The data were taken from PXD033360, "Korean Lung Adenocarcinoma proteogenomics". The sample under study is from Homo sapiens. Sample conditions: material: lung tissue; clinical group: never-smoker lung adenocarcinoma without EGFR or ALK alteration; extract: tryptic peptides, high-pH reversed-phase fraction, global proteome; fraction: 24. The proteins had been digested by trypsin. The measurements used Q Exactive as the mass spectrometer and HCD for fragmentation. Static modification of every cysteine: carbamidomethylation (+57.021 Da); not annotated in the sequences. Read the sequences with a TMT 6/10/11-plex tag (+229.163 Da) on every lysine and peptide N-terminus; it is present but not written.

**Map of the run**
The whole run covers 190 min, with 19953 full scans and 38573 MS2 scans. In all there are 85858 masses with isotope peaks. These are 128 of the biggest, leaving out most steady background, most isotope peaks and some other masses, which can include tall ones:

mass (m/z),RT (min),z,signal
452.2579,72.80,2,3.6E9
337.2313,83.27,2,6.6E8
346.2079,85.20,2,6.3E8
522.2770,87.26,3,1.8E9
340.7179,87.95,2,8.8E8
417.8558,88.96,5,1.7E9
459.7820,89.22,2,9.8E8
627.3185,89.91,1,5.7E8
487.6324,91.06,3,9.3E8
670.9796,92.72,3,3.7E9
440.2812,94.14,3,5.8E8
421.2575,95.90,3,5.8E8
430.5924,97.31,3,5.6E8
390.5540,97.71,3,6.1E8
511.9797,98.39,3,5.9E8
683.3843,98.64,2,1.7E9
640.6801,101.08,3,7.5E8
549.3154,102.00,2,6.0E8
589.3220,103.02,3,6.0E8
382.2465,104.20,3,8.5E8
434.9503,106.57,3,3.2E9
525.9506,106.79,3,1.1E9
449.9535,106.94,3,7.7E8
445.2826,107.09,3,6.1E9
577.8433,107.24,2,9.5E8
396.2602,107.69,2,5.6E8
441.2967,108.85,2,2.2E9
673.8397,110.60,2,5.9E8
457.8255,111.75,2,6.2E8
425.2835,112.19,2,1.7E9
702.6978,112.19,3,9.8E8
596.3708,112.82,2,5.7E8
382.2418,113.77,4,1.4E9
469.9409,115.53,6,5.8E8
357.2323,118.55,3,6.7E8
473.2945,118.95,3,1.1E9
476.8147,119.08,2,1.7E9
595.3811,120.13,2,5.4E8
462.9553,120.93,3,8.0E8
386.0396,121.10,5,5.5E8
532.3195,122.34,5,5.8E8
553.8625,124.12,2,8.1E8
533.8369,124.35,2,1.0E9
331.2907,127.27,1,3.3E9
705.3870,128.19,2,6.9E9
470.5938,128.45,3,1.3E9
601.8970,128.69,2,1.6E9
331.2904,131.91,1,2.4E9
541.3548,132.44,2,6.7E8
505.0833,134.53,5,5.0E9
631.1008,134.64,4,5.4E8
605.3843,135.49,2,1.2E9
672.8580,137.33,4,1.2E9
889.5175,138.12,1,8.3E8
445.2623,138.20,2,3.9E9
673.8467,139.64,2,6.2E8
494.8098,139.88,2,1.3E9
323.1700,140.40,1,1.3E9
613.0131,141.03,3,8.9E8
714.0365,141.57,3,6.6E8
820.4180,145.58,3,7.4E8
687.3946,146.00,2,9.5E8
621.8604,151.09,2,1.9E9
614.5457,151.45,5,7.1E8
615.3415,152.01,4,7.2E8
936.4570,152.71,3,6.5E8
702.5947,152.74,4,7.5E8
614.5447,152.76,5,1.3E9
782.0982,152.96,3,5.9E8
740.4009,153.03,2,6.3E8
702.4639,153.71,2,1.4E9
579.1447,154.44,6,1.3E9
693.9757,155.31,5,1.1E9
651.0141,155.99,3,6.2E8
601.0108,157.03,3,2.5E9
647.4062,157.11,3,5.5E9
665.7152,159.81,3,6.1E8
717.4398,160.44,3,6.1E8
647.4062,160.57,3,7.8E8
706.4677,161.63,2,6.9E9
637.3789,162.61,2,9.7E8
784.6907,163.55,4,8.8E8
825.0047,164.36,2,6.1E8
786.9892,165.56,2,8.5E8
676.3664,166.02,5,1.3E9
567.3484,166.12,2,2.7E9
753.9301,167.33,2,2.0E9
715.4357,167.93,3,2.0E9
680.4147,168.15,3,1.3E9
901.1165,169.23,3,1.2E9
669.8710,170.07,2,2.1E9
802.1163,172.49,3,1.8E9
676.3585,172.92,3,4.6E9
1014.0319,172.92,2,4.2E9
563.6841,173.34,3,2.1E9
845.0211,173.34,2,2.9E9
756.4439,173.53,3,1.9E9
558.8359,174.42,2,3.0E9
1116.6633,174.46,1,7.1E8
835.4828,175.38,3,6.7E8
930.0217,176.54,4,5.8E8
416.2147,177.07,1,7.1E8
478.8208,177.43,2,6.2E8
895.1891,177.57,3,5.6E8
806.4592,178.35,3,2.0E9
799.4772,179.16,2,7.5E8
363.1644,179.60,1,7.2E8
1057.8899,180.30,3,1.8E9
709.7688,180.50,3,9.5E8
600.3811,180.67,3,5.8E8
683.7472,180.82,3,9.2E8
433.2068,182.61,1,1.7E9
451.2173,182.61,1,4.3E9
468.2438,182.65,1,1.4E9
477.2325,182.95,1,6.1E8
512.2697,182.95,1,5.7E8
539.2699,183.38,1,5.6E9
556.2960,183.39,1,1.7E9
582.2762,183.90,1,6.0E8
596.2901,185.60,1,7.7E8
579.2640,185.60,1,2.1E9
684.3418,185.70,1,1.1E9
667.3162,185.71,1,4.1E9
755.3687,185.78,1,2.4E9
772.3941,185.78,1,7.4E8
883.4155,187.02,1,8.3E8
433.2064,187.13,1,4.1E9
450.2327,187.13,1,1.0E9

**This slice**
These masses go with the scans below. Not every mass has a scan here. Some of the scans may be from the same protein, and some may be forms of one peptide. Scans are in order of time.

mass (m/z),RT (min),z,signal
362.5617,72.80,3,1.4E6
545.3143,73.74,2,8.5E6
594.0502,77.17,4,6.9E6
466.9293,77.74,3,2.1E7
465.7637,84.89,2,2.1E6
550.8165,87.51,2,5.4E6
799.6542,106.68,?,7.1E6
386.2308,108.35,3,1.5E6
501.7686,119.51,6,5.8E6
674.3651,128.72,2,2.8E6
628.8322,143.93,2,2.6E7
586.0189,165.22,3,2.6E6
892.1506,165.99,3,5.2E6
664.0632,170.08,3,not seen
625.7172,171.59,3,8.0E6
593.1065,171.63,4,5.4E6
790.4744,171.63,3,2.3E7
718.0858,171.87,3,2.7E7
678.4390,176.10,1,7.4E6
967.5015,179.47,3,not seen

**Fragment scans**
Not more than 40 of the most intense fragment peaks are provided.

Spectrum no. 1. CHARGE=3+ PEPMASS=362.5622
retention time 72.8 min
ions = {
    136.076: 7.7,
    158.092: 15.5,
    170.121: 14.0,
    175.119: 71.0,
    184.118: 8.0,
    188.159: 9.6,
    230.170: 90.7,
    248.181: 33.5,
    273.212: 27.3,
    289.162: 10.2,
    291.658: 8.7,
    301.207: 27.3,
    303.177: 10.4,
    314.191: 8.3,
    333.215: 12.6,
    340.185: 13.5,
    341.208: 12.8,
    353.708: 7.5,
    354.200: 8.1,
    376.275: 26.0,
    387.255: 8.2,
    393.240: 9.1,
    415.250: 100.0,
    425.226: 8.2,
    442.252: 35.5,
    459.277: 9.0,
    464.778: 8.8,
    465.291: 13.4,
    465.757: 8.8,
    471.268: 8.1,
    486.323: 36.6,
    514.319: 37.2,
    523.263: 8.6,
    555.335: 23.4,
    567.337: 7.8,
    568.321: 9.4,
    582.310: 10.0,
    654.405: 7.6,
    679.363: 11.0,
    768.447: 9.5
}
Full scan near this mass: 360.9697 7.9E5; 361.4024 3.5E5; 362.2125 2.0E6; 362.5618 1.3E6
Peak identities: 175.119 is y1, 459.277 is y3, 393.240 is y6^2, 301.207 is b1, 415.250 is b2, 514.319 is b3, 158.092 is y1-17, 314.191 is y2-17, 442.252 is y3-17, 555.335 is y4-17, 654.405 is y5-17, 768.447 is y6-17, 273.212 is a1, 387.255 is a2, 486.323 is a3, 230.170 is cleaved tag
Interpretation: ANVIQRR
Probability: 85%
Source protein: ATP-dependent RNA helicase DHX30 (DHX30, Q7L2E3)

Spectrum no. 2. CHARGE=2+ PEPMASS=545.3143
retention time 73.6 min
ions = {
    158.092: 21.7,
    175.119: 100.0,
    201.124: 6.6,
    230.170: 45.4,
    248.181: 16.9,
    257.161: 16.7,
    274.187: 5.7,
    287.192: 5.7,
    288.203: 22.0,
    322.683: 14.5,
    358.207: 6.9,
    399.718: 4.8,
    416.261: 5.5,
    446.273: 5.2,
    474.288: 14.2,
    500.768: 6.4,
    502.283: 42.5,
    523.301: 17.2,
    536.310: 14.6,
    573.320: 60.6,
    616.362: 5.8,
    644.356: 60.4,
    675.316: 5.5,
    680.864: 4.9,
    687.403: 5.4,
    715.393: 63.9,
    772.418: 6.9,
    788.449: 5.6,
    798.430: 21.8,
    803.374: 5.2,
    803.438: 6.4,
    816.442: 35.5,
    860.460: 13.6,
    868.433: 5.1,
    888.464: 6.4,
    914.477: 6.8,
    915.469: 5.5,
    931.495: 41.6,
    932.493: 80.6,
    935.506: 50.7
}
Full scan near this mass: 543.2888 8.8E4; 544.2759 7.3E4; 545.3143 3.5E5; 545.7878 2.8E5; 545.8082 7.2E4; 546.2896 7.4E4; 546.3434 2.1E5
Peak identities: 175.119 is y1, 274.187 is y2, 446.273 is y4, 803.438 is y9, 287.192 is b1, 502.283 is b4, 573.320 is b5, 644.356 is b6, 715.393 is b7, 816.442 is b8, 158.092 is y1-17, 257.161 is y2-17, 358.207 is y3-17, 798.430 is b8-18, 474.288 is a4, 616.362 is a6, 687.403 is a7, 788.449 is a8, 536.310 is prec-18^2, 201.124 is int TV, 230.170 is cleaved tag
Interpretation: GSGAAAATVR
Probability: 99%
Source protein: Conserved oligomeric Golgi complex subunit 5 (COG5, Q9UP83)

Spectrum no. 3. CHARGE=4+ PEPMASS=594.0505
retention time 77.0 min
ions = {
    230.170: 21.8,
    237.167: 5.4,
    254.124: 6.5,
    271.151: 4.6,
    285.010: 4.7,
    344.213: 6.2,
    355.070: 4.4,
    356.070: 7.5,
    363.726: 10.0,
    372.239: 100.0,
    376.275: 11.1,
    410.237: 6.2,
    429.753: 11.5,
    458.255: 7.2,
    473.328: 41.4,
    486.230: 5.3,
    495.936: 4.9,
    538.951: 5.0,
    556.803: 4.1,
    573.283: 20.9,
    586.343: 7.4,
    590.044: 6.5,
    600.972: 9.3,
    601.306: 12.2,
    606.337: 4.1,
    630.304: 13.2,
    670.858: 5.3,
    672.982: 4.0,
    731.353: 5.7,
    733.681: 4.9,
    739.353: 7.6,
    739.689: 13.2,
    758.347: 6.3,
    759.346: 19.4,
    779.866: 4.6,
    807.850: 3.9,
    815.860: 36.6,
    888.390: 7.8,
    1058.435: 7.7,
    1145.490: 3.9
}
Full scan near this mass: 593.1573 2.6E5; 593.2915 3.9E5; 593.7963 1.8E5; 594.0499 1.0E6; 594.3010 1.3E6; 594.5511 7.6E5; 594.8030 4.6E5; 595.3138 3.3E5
Peak identities: 376.275 is y1, 473.328 is y2, 237.167 is y2^2, 372.239 is y4^2, 429.753 is y5^2, 410.237 is y8^3, 495.936 is y10^3, 538.951 is y11^3, 600.972 is y13^3, 344.213 is b1, 458.255 is b2, 573.283 is b3, 630.304 is b4, 759.346 is b5, 888.390 is b6, 1145.490 is b8, 758.347 is b11^2, 815.860 is b12^2, 363.726 is y4-17^2, 556.803 is y7-17^2, 606.337 is y8-17^2, 670.858 is y9-17^2, 731.353 is a5, 271.151 is int NR, 486.230 is int VRDD, 230.170 is cleaved tag, 601.306 is y13^3+i
Interpretation: NNDGEEQEVRDDNRPK
Probability: 99%
Source protein: Golgi integral membrane protein 4 (GOLIM4, O00461)

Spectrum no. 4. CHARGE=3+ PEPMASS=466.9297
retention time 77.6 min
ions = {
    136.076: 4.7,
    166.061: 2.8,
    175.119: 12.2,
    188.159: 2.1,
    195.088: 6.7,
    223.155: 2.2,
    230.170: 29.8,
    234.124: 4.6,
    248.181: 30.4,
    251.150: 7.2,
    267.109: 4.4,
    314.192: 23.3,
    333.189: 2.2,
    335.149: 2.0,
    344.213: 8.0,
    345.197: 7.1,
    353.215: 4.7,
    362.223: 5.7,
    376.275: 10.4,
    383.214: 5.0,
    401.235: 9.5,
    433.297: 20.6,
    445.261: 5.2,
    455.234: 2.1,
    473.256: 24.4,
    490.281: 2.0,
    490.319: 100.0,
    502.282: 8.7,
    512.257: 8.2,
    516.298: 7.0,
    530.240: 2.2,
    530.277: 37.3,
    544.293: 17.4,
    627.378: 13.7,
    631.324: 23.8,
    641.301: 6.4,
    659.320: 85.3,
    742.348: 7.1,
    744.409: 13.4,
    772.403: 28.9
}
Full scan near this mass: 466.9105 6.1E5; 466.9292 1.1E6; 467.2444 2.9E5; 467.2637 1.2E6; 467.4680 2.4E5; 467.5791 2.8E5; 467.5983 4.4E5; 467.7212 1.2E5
Peak identities: 376.275 is y1, 433.297 is y2, 490.319 is y3, 627.378 is y4, 314.192 is y4^2, 344.213 is b1, 401.235 is b2, 530.277 is b3, 659.320 is b4, 772.403 is b5, 455.234 is b6^2, 512.257 is b8^2, 362.223 is y5-17^2, 502.282 is a3, 631.324 is a4, 744.409 is a5, 195.088 is int HG, 223.155 is int LH-28, 251.150 is int LH, 230.170 is cleaved tag
Interpretation: NGEELHGGK
Probability: 99%
Source protein: Vacuolar protein sorting-associated protein 35 (VPS35, Q96QK1)
Further peaks fit a co-eluting peptide: DQALTEEHAR (3+), giving 175.119 is y1, 383.214 is y3, 473.256 is b2, 544.293 is b3, 641.301 is y5, 742.348 is y6

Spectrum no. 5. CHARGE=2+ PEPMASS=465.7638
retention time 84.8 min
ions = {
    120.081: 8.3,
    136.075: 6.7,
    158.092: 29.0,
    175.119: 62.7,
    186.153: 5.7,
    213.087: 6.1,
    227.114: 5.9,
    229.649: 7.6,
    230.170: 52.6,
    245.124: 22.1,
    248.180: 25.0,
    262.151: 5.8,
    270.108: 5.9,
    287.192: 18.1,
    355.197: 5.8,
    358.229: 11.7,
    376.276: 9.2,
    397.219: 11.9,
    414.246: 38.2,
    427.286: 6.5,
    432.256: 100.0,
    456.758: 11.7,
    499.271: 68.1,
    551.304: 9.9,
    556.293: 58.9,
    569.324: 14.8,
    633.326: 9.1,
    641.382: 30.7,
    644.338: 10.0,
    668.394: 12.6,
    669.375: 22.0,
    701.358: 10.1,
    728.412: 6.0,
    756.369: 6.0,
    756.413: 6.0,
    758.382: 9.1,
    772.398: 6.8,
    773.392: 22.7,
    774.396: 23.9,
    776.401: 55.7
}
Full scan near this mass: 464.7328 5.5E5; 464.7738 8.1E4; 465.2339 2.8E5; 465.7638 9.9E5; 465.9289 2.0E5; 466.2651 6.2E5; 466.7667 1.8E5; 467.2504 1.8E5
Peak identities: 175.119 is y1, 262.151 is y2, 432.256 is y4, 644.338 is y6, 287.192 is b1, 499.271 is b3, 556.293 is b4, 669.375 is b5, 756.413 is b6, 158.092 is y1-17, 245.124 is y2-17, 414.246 is y4-18, 641.382 is a5, 728.412 is a6, 456.758 is prec-18^2, 213.087 is int PD, 270.108 is int PDG, 230.170 is cleaved tag
Interpretation: GPDGLSR
Probability: 98%
Source protein: Collagen alpha-2(V) chain (COL5A2, P05997) (or a close relative)

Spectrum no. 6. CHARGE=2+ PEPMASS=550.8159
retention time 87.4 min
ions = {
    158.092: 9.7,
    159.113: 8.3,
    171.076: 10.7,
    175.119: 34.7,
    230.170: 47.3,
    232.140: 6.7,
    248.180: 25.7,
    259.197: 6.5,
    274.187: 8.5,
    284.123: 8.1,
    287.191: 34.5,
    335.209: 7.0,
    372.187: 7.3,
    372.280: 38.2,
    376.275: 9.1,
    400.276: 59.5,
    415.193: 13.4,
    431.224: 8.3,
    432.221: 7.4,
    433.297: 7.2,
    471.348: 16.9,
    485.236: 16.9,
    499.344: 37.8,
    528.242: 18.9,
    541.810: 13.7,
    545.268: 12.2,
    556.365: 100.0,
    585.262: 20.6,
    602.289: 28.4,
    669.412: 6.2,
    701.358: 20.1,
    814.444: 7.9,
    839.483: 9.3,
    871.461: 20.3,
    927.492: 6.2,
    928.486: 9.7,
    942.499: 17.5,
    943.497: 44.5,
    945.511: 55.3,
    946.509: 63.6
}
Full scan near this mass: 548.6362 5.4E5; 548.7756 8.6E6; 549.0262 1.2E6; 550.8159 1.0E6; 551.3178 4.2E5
Peak identities: 175.119 is y1, 432.221 is y4, 545.268 is y5, 602.289 is y6, 701.358 is y7, 814.444 is y8, 287.191 is b1, 400.276 is b2, 499.344 is b3, 556.365 is b4, 669.412 is b5, 839.483 is b7, 158.092 is y1-17, 415.193 is y4-17, 528.242 is y5-17, 585.262 is y6-17, 259.197 is a1, 372.280 is a2, 471.348 is a3, 541.810 is prec-18^2, 171.076 is int GP[+15.9949], 284.123 is int GP[+15.9949]P[+15.9949], 230.170 is cleaved tag
Interpretation: GLVGP[+15.9949]P[+15.9949]GSR
Probability: 75%
Source protein: Collagen alpha-2(V) chain (COL5A2, P05997), if the peptide is right

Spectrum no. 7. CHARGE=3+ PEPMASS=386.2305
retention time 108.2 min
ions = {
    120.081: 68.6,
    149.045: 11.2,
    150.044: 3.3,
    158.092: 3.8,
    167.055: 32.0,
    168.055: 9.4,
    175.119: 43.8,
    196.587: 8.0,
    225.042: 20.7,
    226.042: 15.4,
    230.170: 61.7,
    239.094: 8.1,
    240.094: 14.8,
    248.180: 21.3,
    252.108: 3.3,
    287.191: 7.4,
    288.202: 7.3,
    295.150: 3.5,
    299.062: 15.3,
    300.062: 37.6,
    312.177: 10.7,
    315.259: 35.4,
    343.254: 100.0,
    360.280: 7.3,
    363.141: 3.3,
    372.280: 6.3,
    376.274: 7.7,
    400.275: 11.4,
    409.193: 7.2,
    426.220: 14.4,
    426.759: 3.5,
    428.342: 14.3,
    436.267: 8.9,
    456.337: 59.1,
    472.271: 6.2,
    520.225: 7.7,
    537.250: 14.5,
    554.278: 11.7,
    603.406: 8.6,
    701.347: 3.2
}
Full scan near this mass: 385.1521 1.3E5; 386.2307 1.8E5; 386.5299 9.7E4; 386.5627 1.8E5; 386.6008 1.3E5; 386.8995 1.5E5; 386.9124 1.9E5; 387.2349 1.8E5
Peak identities: 175.119 is y1, 312.177 is y2, 426.220 is y3, 554.278 is y4, 701.347 is y5, 343.254 is b1, 456.337 is b2, 603.406 is b3, 158.092 is y1-17, 295.150 is y2-17, 409.193 is y3-17, 537.250 is y4-17, 315.259 is a1, 428.342 is a2, 252.108 is int NH, 120.081 is immonium F, 230.170 is cleaved tag
Interpretation: LIFQNHR
Probability: 99%
Source protein: Nuclear body protein SP140-like protein (SP140L, Q9H930) (or a close relative)

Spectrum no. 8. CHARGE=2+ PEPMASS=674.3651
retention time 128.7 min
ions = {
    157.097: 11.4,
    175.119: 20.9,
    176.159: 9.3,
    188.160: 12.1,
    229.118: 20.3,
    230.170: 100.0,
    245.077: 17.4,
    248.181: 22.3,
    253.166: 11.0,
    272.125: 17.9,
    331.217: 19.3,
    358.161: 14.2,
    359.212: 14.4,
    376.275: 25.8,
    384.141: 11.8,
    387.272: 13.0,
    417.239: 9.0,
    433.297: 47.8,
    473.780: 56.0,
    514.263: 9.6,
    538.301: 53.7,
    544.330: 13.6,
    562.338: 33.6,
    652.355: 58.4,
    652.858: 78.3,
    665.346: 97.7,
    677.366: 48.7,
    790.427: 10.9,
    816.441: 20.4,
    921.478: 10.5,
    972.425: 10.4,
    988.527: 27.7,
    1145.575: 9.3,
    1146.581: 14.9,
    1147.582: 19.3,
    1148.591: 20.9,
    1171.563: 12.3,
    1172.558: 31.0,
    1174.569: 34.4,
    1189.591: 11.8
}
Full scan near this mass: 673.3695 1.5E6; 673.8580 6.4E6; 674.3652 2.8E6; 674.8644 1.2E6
Peak identities: no assignments
Interpretation: unassigned

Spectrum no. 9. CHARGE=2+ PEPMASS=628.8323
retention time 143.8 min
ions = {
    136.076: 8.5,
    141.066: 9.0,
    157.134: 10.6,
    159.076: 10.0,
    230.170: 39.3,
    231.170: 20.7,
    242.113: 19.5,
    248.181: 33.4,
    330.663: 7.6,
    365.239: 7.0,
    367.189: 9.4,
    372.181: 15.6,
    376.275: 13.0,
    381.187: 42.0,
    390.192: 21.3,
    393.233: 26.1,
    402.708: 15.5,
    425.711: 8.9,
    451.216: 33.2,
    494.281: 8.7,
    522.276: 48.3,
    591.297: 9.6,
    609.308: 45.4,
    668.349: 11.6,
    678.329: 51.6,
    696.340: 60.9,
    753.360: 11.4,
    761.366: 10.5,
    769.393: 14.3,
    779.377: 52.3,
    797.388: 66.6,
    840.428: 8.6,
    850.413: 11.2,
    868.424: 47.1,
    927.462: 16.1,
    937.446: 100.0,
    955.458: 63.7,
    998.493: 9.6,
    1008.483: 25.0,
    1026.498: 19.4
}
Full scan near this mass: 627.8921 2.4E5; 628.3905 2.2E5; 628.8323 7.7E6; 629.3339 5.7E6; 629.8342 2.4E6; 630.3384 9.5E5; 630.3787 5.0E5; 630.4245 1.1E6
Peak identities: 231.170 is y2, 393.233 is b1, 522.276 is b2, 609.308 is b3, 696.340 is b4, 797.388 is b5, 868.424 is b6, 955.458 is b7, 1026.498 is b8, 591.297 is b3-18, 678.329 is b4-18, 779.377 is b5-18, 850.413 is b6-18, 937.446 is b7-18, 1008.483 is b8-18, 365.239 is a1, 494.281 is a2, 668.349 is a4, 769.393 is a5, 840.428 is a6, 927.462 is a7, 998.493 is a8, 141.066 is int AS-18, 159.076 is int AS, 136.076 is immonium Y, 230.170 is cleaved tag
Interpretation: YESSTASALV
Probability: 99%
Source protein: Small ribosomal subunit protein uS15 (RPS13, P62277)

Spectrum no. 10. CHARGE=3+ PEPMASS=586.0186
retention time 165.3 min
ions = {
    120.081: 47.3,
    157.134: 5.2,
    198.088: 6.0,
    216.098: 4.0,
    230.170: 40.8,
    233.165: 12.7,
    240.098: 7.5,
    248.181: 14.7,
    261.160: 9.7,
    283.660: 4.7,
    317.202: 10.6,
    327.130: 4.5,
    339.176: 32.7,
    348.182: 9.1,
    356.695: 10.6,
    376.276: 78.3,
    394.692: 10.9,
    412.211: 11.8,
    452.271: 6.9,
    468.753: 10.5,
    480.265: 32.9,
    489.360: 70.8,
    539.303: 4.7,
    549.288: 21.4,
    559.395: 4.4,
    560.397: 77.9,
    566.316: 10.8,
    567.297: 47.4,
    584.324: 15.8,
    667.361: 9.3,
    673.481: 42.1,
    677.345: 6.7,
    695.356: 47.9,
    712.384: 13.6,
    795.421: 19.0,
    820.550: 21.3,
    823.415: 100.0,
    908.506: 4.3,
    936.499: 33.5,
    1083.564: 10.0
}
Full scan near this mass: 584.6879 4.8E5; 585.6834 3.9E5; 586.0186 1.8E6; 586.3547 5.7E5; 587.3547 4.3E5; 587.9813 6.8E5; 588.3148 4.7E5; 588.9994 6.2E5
Peak identities: 376.276 is y1, 489.360 is y2, 560.397 is y3, 673.481 is y4, 820.550 is y5, 317.202 is b1, 480.265 is b2, 567.297 is b3, 695.356 is b4, 823.415 is b5, 936.499 is b6, 1083.564 is b7, 549.288 is b3-18, 677.345 is b4-18, 452.271 is a2, 539.303 is a3, 667.361 is a4, 795.421 is a5, 908.506 is a6, 198.088 is int SQ-18, 216.098 is int SQ, 233.165 is int LF-28, 261.160 is int LF, 120.081 is immonium F, 230.170 is cleaved tag
Interpretation: SYSQQLFLALK
Probability: 99%
Source protein: Serine/threonine-protein kinase PRP4 homolog (PRP4K, Q13523)

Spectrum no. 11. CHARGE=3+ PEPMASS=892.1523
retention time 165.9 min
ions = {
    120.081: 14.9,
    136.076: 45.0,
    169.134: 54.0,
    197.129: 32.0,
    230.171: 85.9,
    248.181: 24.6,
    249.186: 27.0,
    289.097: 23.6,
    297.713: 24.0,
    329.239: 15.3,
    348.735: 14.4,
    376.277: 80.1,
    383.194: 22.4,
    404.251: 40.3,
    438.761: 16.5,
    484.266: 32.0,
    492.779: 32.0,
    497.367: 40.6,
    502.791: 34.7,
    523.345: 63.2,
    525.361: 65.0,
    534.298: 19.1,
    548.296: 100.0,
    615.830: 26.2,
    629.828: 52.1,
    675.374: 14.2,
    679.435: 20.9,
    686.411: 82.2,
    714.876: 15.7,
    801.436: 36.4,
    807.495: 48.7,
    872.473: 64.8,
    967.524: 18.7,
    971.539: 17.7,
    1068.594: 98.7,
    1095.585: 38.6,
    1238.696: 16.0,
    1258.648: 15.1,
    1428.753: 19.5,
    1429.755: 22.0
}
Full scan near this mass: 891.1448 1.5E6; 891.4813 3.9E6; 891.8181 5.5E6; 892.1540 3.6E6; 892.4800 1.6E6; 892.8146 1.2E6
Peak identities: 376.277 is y1, 523.345 is y2, 801.436 is y4, 872.473 is y5, 971.539 is y6, 1068.594 is y7, 1238.696 is y9, 329.239 is b1, 686.411 is b4, 383.194 is int PVAD, 120.081 is immonium F, 136.076 is immonium Y, 230.171 is cleaved tag
Interpretation: VMLP[+15.9949]GQCQYLGLPVADYFK picked at isotope +1
Probability: 50%
Other possibilities: VM[+15.9949]LPGQCQYLGLPVADYFK picked at isotope +1 - 40%
Positional isomers that this scan does not fully resolve.
Source protein: ERI1 exoribonuclease 3 (ERI3, O43414)

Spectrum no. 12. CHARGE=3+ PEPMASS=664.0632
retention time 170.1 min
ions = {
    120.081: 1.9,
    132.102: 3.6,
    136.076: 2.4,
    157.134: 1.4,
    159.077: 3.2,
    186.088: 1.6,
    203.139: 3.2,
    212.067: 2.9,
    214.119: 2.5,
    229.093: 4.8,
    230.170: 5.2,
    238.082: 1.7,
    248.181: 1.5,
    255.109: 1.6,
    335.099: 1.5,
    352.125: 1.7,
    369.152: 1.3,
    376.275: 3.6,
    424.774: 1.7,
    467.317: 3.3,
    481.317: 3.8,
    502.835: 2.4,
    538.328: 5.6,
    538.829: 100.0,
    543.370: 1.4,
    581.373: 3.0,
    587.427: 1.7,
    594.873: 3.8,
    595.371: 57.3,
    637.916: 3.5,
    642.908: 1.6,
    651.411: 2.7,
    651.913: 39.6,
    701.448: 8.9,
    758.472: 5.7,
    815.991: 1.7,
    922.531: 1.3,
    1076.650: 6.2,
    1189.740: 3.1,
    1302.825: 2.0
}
Peak identities: 132.102 is y1, 203.139 is y2, 587.427 is b1, 424.774 is b4^2, 481.317 is b5^2, 1076.650 is b6, 538.829 is b6^2, 1189.740 is b7, 595.371 is b7^2, 1302.825 is b8, 651.913 is b8^2, 701.448 is b9^2, 758.472 is b10^2, 642.908 is b8-18^2, 159.077 is int AS, 186.088 is int NA, 214.119 is int VN, 229.093 is int NN, 120.081 is immonium F, 230.170 is cleaved tag
Interpretation: KFGGIDILVNNASAI
Probability: 99%
Source protein: Hydroxysteroid dehydrogenase-like protein 2 (HSDL2, Q6YN16)

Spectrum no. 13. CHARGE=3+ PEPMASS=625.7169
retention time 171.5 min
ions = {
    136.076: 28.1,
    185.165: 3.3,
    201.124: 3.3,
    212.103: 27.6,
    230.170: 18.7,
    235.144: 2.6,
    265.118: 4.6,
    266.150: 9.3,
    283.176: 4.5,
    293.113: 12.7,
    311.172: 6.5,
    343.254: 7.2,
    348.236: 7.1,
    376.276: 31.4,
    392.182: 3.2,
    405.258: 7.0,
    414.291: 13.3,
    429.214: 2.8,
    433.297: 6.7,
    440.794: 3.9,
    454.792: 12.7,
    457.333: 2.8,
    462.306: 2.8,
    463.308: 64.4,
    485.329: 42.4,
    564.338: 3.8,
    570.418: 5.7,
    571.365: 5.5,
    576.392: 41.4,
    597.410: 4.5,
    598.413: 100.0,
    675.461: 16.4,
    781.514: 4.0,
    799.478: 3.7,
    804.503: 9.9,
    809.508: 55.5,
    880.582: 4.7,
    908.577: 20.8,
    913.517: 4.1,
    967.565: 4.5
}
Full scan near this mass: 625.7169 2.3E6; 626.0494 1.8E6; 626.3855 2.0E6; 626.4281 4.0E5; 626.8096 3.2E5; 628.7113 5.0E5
Peak identities: 376.276 is y1, 463.308 is y2, 576.392 is y3, 675.461 is y4, 804.503 is y5, 967.565 is y6, 343.254 is b1, 414.291 is b2, 485.329 is b3, 598.413 is b4, 809.508 is b6, 908.577 is b7, 457.333 is a3, 570.418 is a4, 781.514 is a6, 880.582 is a7, 201.124 is int IS, 212.103 is int PN, 265.118 is int YE-28, 293.113 is int YE, 311.172 is int PNV, 392.182 is int VYE, 136.076 is immonium Y, 230.170 is cleaved tag
Interpretation: LAALPNVYEVISK
Probability: 99%
Source protein: DNA replication licensing factor MCM5 (MCM5, P33992)
Further peaks fit a co-eluting peptide: ILDIDNVDLAMGK (3+), giving 433.297 is y2, 564.338 is y3, 571.365 is b3, 799.478 is b5, 913.517 is b6

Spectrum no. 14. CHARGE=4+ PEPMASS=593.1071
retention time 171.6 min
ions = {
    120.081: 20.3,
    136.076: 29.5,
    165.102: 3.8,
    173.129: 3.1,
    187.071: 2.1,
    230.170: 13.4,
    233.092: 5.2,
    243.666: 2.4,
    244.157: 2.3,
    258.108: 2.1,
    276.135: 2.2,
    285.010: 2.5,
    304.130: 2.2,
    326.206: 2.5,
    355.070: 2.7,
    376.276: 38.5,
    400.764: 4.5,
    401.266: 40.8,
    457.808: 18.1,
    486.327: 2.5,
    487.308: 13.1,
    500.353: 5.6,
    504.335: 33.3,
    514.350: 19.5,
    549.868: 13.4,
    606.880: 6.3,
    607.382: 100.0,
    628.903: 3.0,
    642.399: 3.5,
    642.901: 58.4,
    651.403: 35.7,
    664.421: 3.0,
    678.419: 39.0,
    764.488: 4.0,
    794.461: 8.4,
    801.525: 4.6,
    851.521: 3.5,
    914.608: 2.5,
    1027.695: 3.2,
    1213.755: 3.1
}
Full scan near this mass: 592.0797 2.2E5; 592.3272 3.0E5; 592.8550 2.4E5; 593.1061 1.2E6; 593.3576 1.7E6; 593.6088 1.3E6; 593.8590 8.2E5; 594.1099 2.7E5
Peak identities: 376.276 is y1, 504.335 is y2, 651.403 is y3, 326.206 is y3^2, 764.488 is y4, 851.521 is y5, 801.525 is b3, 401.266 is b3^2, 914.608 is b4, 457.808 is b4^2, 1027.695 is b5, 514.350 is b5^2, 549.868 is b6^2, 1213.755 is b7, 607.382 is b7^2, 642.901 is b8^2, 678.419 is b9^2, 486.327 is y2-18, 487.308 is y2-17, 244.157 is y2-17^2, 794.461 is b11-18^2, 187.071 is int AD, 258.108 is int ADA, 276.135 is int FQ, 120.081 is immonium F, 136.076 is immonium Y, 230.170 is cleaved tag
Interpretation: KVDIIADAAYSIFQK
Probability: 99%
Source protein: Hydroxysteroid dehydrogenase-like protein 2 (HSDL2, Q6YN16)

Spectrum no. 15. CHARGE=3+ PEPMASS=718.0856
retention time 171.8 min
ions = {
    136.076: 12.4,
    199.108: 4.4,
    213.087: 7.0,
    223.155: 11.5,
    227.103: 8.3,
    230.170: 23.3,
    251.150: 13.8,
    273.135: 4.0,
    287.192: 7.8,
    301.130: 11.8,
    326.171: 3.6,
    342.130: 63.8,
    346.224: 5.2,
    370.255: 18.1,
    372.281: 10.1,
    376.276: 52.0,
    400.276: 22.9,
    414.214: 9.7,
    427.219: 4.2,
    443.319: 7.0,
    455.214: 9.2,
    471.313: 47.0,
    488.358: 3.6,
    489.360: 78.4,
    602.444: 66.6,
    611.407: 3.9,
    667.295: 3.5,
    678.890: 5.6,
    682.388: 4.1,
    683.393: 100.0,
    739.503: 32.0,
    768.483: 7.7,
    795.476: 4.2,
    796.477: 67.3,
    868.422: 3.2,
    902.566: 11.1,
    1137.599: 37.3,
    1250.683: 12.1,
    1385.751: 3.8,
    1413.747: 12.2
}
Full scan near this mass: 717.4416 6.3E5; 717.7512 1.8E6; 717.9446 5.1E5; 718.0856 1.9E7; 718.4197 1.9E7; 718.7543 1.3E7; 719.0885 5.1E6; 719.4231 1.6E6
Peak identities: 376.276 is y1, 489.360 is y2, 602.444 is y3, 739.503 is y4, 370.255 is y4^2, 902.566 is y5, 678.890 is y9^2, 287.192 is b1, 400.276 is b2, 471.313 is b3, 683.393 is b5, 796.477 is b6, 1137.599 is b9, 1250.683 is b10, 1413.747 is b11, 372.281 is a2, 443.319 is a3, 768.483 is a6, 1385.751 is a11, 199.108 is int PE-28, 213.087 is int PD, 223.155 is int HL-28, 227.103 is int PE, 251.150 is int HL, 273.135 is int YH-28, 301.130 is int YH, 326.171 is int PDL, 342.130 is int PED, 414.214 is int LYH, 455.214 is int DLPE, 667.295 is int PDLPED, 136.076 is immonium Y, 230.170 is cleaved tag
Interpretation: GLAPDLPEDLYHLIK
Probability: 99%
Source protein: Small ribosomal subunit protein uS15 (RPS13, P62277)

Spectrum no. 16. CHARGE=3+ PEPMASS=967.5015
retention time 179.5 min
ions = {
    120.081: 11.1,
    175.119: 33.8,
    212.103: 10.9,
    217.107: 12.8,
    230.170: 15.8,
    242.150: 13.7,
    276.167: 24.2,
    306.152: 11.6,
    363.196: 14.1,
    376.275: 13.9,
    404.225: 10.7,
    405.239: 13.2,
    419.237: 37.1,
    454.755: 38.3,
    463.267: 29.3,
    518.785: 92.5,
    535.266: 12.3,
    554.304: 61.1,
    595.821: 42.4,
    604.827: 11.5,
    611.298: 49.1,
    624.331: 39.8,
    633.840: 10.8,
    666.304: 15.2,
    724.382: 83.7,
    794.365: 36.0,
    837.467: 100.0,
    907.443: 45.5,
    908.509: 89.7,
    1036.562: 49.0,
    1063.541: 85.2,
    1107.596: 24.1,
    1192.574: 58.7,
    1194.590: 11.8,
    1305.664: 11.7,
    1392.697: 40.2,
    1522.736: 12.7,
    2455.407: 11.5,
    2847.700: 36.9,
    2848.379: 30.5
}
Peak identities: 175.119 is y1, 276.167 is y2, 404.225 is y3, 535.266 is y4, 666.304 is y5, 794.365 is y6, 907.443 is y7, 1063.541 is y9, 1192.574 is y10, 1305.664 is y11, 1392.697 is y12, 611.298 is b3, 306.152 is b3^2, 724.382 is b4, 837.467 is b5, 419.237 is b5^2, 908.509 is b6, 454.755 is b6^2, 1036.562 is b7, 518.785 is b7^2, 1107.596 is b8, 554.304 is b8^2, 604.827 is b9^2, 595.821 is b9-18^2, 624.331 is b10-18^2, 242.150 is int LQ, 230.170 is cleaved tag
Interpretation: HEDLLAQATGIESLEGVLQMMQTR picked at isotope +1
Probability: 99%
Source protein: Conserved oligomeric Golgi complex subunit 5 (COG5, Q9UP83)

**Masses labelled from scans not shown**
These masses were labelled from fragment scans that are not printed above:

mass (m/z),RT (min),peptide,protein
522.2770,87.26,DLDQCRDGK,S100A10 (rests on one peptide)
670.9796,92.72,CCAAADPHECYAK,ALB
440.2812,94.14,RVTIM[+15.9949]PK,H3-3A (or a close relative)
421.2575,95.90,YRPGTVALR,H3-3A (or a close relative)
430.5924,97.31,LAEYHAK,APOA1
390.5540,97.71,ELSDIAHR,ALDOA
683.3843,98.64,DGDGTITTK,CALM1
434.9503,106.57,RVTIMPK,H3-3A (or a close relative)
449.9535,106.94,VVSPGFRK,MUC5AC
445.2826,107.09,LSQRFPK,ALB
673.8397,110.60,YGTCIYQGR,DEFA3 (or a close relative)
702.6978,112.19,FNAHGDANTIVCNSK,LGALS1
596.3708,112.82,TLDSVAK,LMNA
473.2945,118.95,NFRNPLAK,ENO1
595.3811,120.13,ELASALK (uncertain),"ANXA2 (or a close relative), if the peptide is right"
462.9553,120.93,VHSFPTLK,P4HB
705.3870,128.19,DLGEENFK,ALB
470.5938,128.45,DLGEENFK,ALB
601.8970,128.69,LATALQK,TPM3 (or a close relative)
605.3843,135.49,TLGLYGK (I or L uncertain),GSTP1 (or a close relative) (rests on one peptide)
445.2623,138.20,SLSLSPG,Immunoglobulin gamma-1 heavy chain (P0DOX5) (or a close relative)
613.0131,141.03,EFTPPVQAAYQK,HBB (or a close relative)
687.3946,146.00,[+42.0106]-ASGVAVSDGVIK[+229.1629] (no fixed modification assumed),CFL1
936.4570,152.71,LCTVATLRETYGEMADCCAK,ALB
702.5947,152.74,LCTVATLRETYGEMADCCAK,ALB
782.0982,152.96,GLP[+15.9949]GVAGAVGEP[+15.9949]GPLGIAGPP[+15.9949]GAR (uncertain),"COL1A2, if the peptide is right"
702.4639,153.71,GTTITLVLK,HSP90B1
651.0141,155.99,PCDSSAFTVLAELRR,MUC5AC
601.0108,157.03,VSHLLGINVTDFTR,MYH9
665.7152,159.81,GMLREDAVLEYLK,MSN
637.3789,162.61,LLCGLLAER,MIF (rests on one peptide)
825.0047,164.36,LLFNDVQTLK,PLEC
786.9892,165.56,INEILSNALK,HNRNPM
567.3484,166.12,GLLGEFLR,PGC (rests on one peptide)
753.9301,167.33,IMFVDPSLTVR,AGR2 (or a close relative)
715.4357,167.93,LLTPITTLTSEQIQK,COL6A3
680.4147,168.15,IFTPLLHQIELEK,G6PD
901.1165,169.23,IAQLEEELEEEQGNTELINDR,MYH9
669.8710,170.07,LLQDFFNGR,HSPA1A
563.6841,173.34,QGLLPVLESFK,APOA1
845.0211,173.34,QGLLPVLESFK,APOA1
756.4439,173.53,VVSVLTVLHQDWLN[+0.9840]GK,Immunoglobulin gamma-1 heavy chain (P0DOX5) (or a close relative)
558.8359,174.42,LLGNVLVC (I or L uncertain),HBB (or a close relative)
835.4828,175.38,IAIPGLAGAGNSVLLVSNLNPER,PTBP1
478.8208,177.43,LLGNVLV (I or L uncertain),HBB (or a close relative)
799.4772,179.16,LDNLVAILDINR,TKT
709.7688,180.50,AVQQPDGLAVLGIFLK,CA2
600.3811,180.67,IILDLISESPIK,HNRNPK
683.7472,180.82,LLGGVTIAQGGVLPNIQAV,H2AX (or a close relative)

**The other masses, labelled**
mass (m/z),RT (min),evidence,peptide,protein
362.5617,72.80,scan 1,ANVIQRR,DHX30
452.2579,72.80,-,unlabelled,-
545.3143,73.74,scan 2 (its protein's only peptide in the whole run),GSGAAAATVR,COG5 (rests on one peptide)
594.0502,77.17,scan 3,NNDGEEQEVRDDNRPK,GOLIM4
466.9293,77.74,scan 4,NGEELHGGK,VPS35
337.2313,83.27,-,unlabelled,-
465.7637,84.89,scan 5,GPDGLSR,COL5A2 (or a close relative)
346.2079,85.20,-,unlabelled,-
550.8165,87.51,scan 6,GLVGP[+15.9949]P[+15.9949]GSR (uncertain),"COL5A2, if the peptide is right"
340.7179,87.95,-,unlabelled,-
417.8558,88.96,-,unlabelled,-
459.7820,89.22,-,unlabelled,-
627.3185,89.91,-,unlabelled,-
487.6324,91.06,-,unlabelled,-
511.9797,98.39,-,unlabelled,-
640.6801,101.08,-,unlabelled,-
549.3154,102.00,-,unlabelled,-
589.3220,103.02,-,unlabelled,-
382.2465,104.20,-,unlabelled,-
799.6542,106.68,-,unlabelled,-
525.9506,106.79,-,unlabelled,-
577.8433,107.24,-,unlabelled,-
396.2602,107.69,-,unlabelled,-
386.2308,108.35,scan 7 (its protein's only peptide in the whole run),LIFQNHR,SP140L (or a close relative) (rests on one peptide)
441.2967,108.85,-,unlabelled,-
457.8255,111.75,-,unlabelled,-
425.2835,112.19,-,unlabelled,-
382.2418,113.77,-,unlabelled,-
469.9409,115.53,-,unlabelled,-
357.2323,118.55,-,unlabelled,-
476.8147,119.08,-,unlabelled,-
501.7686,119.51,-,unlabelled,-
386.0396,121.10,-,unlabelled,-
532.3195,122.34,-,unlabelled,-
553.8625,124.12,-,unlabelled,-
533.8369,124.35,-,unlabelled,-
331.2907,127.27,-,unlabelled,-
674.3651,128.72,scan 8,unlabelled,-
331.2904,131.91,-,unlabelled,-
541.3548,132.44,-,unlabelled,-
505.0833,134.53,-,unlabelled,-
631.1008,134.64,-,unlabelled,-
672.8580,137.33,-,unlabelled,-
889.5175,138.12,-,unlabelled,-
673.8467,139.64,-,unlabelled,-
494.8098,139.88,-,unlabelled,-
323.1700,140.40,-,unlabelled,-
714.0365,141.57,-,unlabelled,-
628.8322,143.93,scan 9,YESSTASALV,RPS13
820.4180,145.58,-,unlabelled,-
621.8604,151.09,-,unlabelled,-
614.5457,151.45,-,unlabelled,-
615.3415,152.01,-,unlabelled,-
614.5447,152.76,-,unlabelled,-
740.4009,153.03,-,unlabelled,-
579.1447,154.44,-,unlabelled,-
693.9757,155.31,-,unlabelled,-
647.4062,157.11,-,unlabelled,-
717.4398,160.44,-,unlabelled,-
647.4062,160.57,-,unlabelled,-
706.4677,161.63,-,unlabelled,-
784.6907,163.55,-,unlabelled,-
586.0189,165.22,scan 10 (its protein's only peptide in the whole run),SYSQQLFLALK,PRP4K (rests on one peptide)
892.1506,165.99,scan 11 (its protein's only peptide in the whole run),VMLP[+15.9949]GQCQYLGLPVADYFK picked at isotope +1 (site uncertain),ERI3 (rests on one peptide)
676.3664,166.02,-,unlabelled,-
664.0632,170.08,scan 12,KFGGIDILVNNASAI,HSDL2
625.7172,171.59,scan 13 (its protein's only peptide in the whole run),LAALPNVYEVISK,MCM5 (rests on one peptide)
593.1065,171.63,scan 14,KVDIIADAAYSIFQK,HSDL2
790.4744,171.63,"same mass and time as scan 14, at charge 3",KVDIIADAAYSIFQK,HSDL2
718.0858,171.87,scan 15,GLAPDLPEDLYHLIK,RPS13
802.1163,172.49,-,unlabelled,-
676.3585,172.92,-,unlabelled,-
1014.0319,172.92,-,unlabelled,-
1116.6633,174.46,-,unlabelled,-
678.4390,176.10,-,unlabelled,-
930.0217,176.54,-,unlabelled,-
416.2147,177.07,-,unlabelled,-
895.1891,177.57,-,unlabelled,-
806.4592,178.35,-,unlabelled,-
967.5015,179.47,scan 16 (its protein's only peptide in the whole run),HEDLLAQATGIESLEGVLQMMQTR picked at isotope +1,COG5 (rests on one peptide)
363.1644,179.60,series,"likely a PEG-type polymer or detergent, one of a series 44.026 Da apart in neutral mass",-
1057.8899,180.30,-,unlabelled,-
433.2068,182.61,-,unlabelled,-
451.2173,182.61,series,"likely a PEG-type polymer or detergent, one of a series 44.026 Da apart in neutral mass",-
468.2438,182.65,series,"likely a PEG-type polymer or detergent, one of a series 44.026 Da apart in neutral mass",-
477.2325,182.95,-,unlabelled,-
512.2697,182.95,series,"likely a PEG-type polymer or detergent, one of a series 44.026 Da apart in neutral mass",-
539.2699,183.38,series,"likely a PEG-type polymer or detergent, one of a series 44.026 Da apart in neutral mass",-
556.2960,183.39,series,"likely a PEG-type polymer or detergent, one of a series 44.026 Da apart in neutral mass",-
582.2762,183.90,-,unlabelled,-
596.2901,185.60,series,"likely a PEG-type polymer or detergent, one of a series 44.026 Da apart in neutral mass",-
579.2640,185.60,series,"likely a PEG-type polymer or detergent, one of a series 44.026 Da apart in neutral mass",-
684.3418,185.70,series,"likely a PEG-type polymer or detergent, one of a series 44.026 Da apart in neutral mass",-
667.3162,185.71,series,"likely a PEG-type polymer or detergent, one of a series 44.026 Da apart in neutral mass",-
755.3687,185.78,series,"likely a PEG-type polymer or detergent, one of a series 44.026 Da apart in neutral mass",-
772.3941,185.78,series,"likely a PEG-type polymer or detergent, one of a series 44.026 Da apart in neutral mass",-
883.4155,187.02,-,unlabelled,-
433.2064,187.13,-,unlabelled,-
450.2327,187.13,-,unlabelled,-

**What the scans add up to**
- Scans 2 and 16: 2 peptides of Conserved oligomeric Golgi complex subunit 5 (COG5, Q9UP83). These scans cover residues 48-57 and 114-137 of its 860 residues.
- Scans 9 and 15: 2 peptides of Small ribosomal subunit protein uS15 (RPS13, P62277). These scans cover residues 79-93 and 141-150 of its 151 residues.
- Scans 12 and 14: 2 peptides of Hydroxysteroid dehydrogenase-like protein 2 (HSDL2, Q6YN16). These scans cover residues 91-105 and 220-234 of its 418 residues.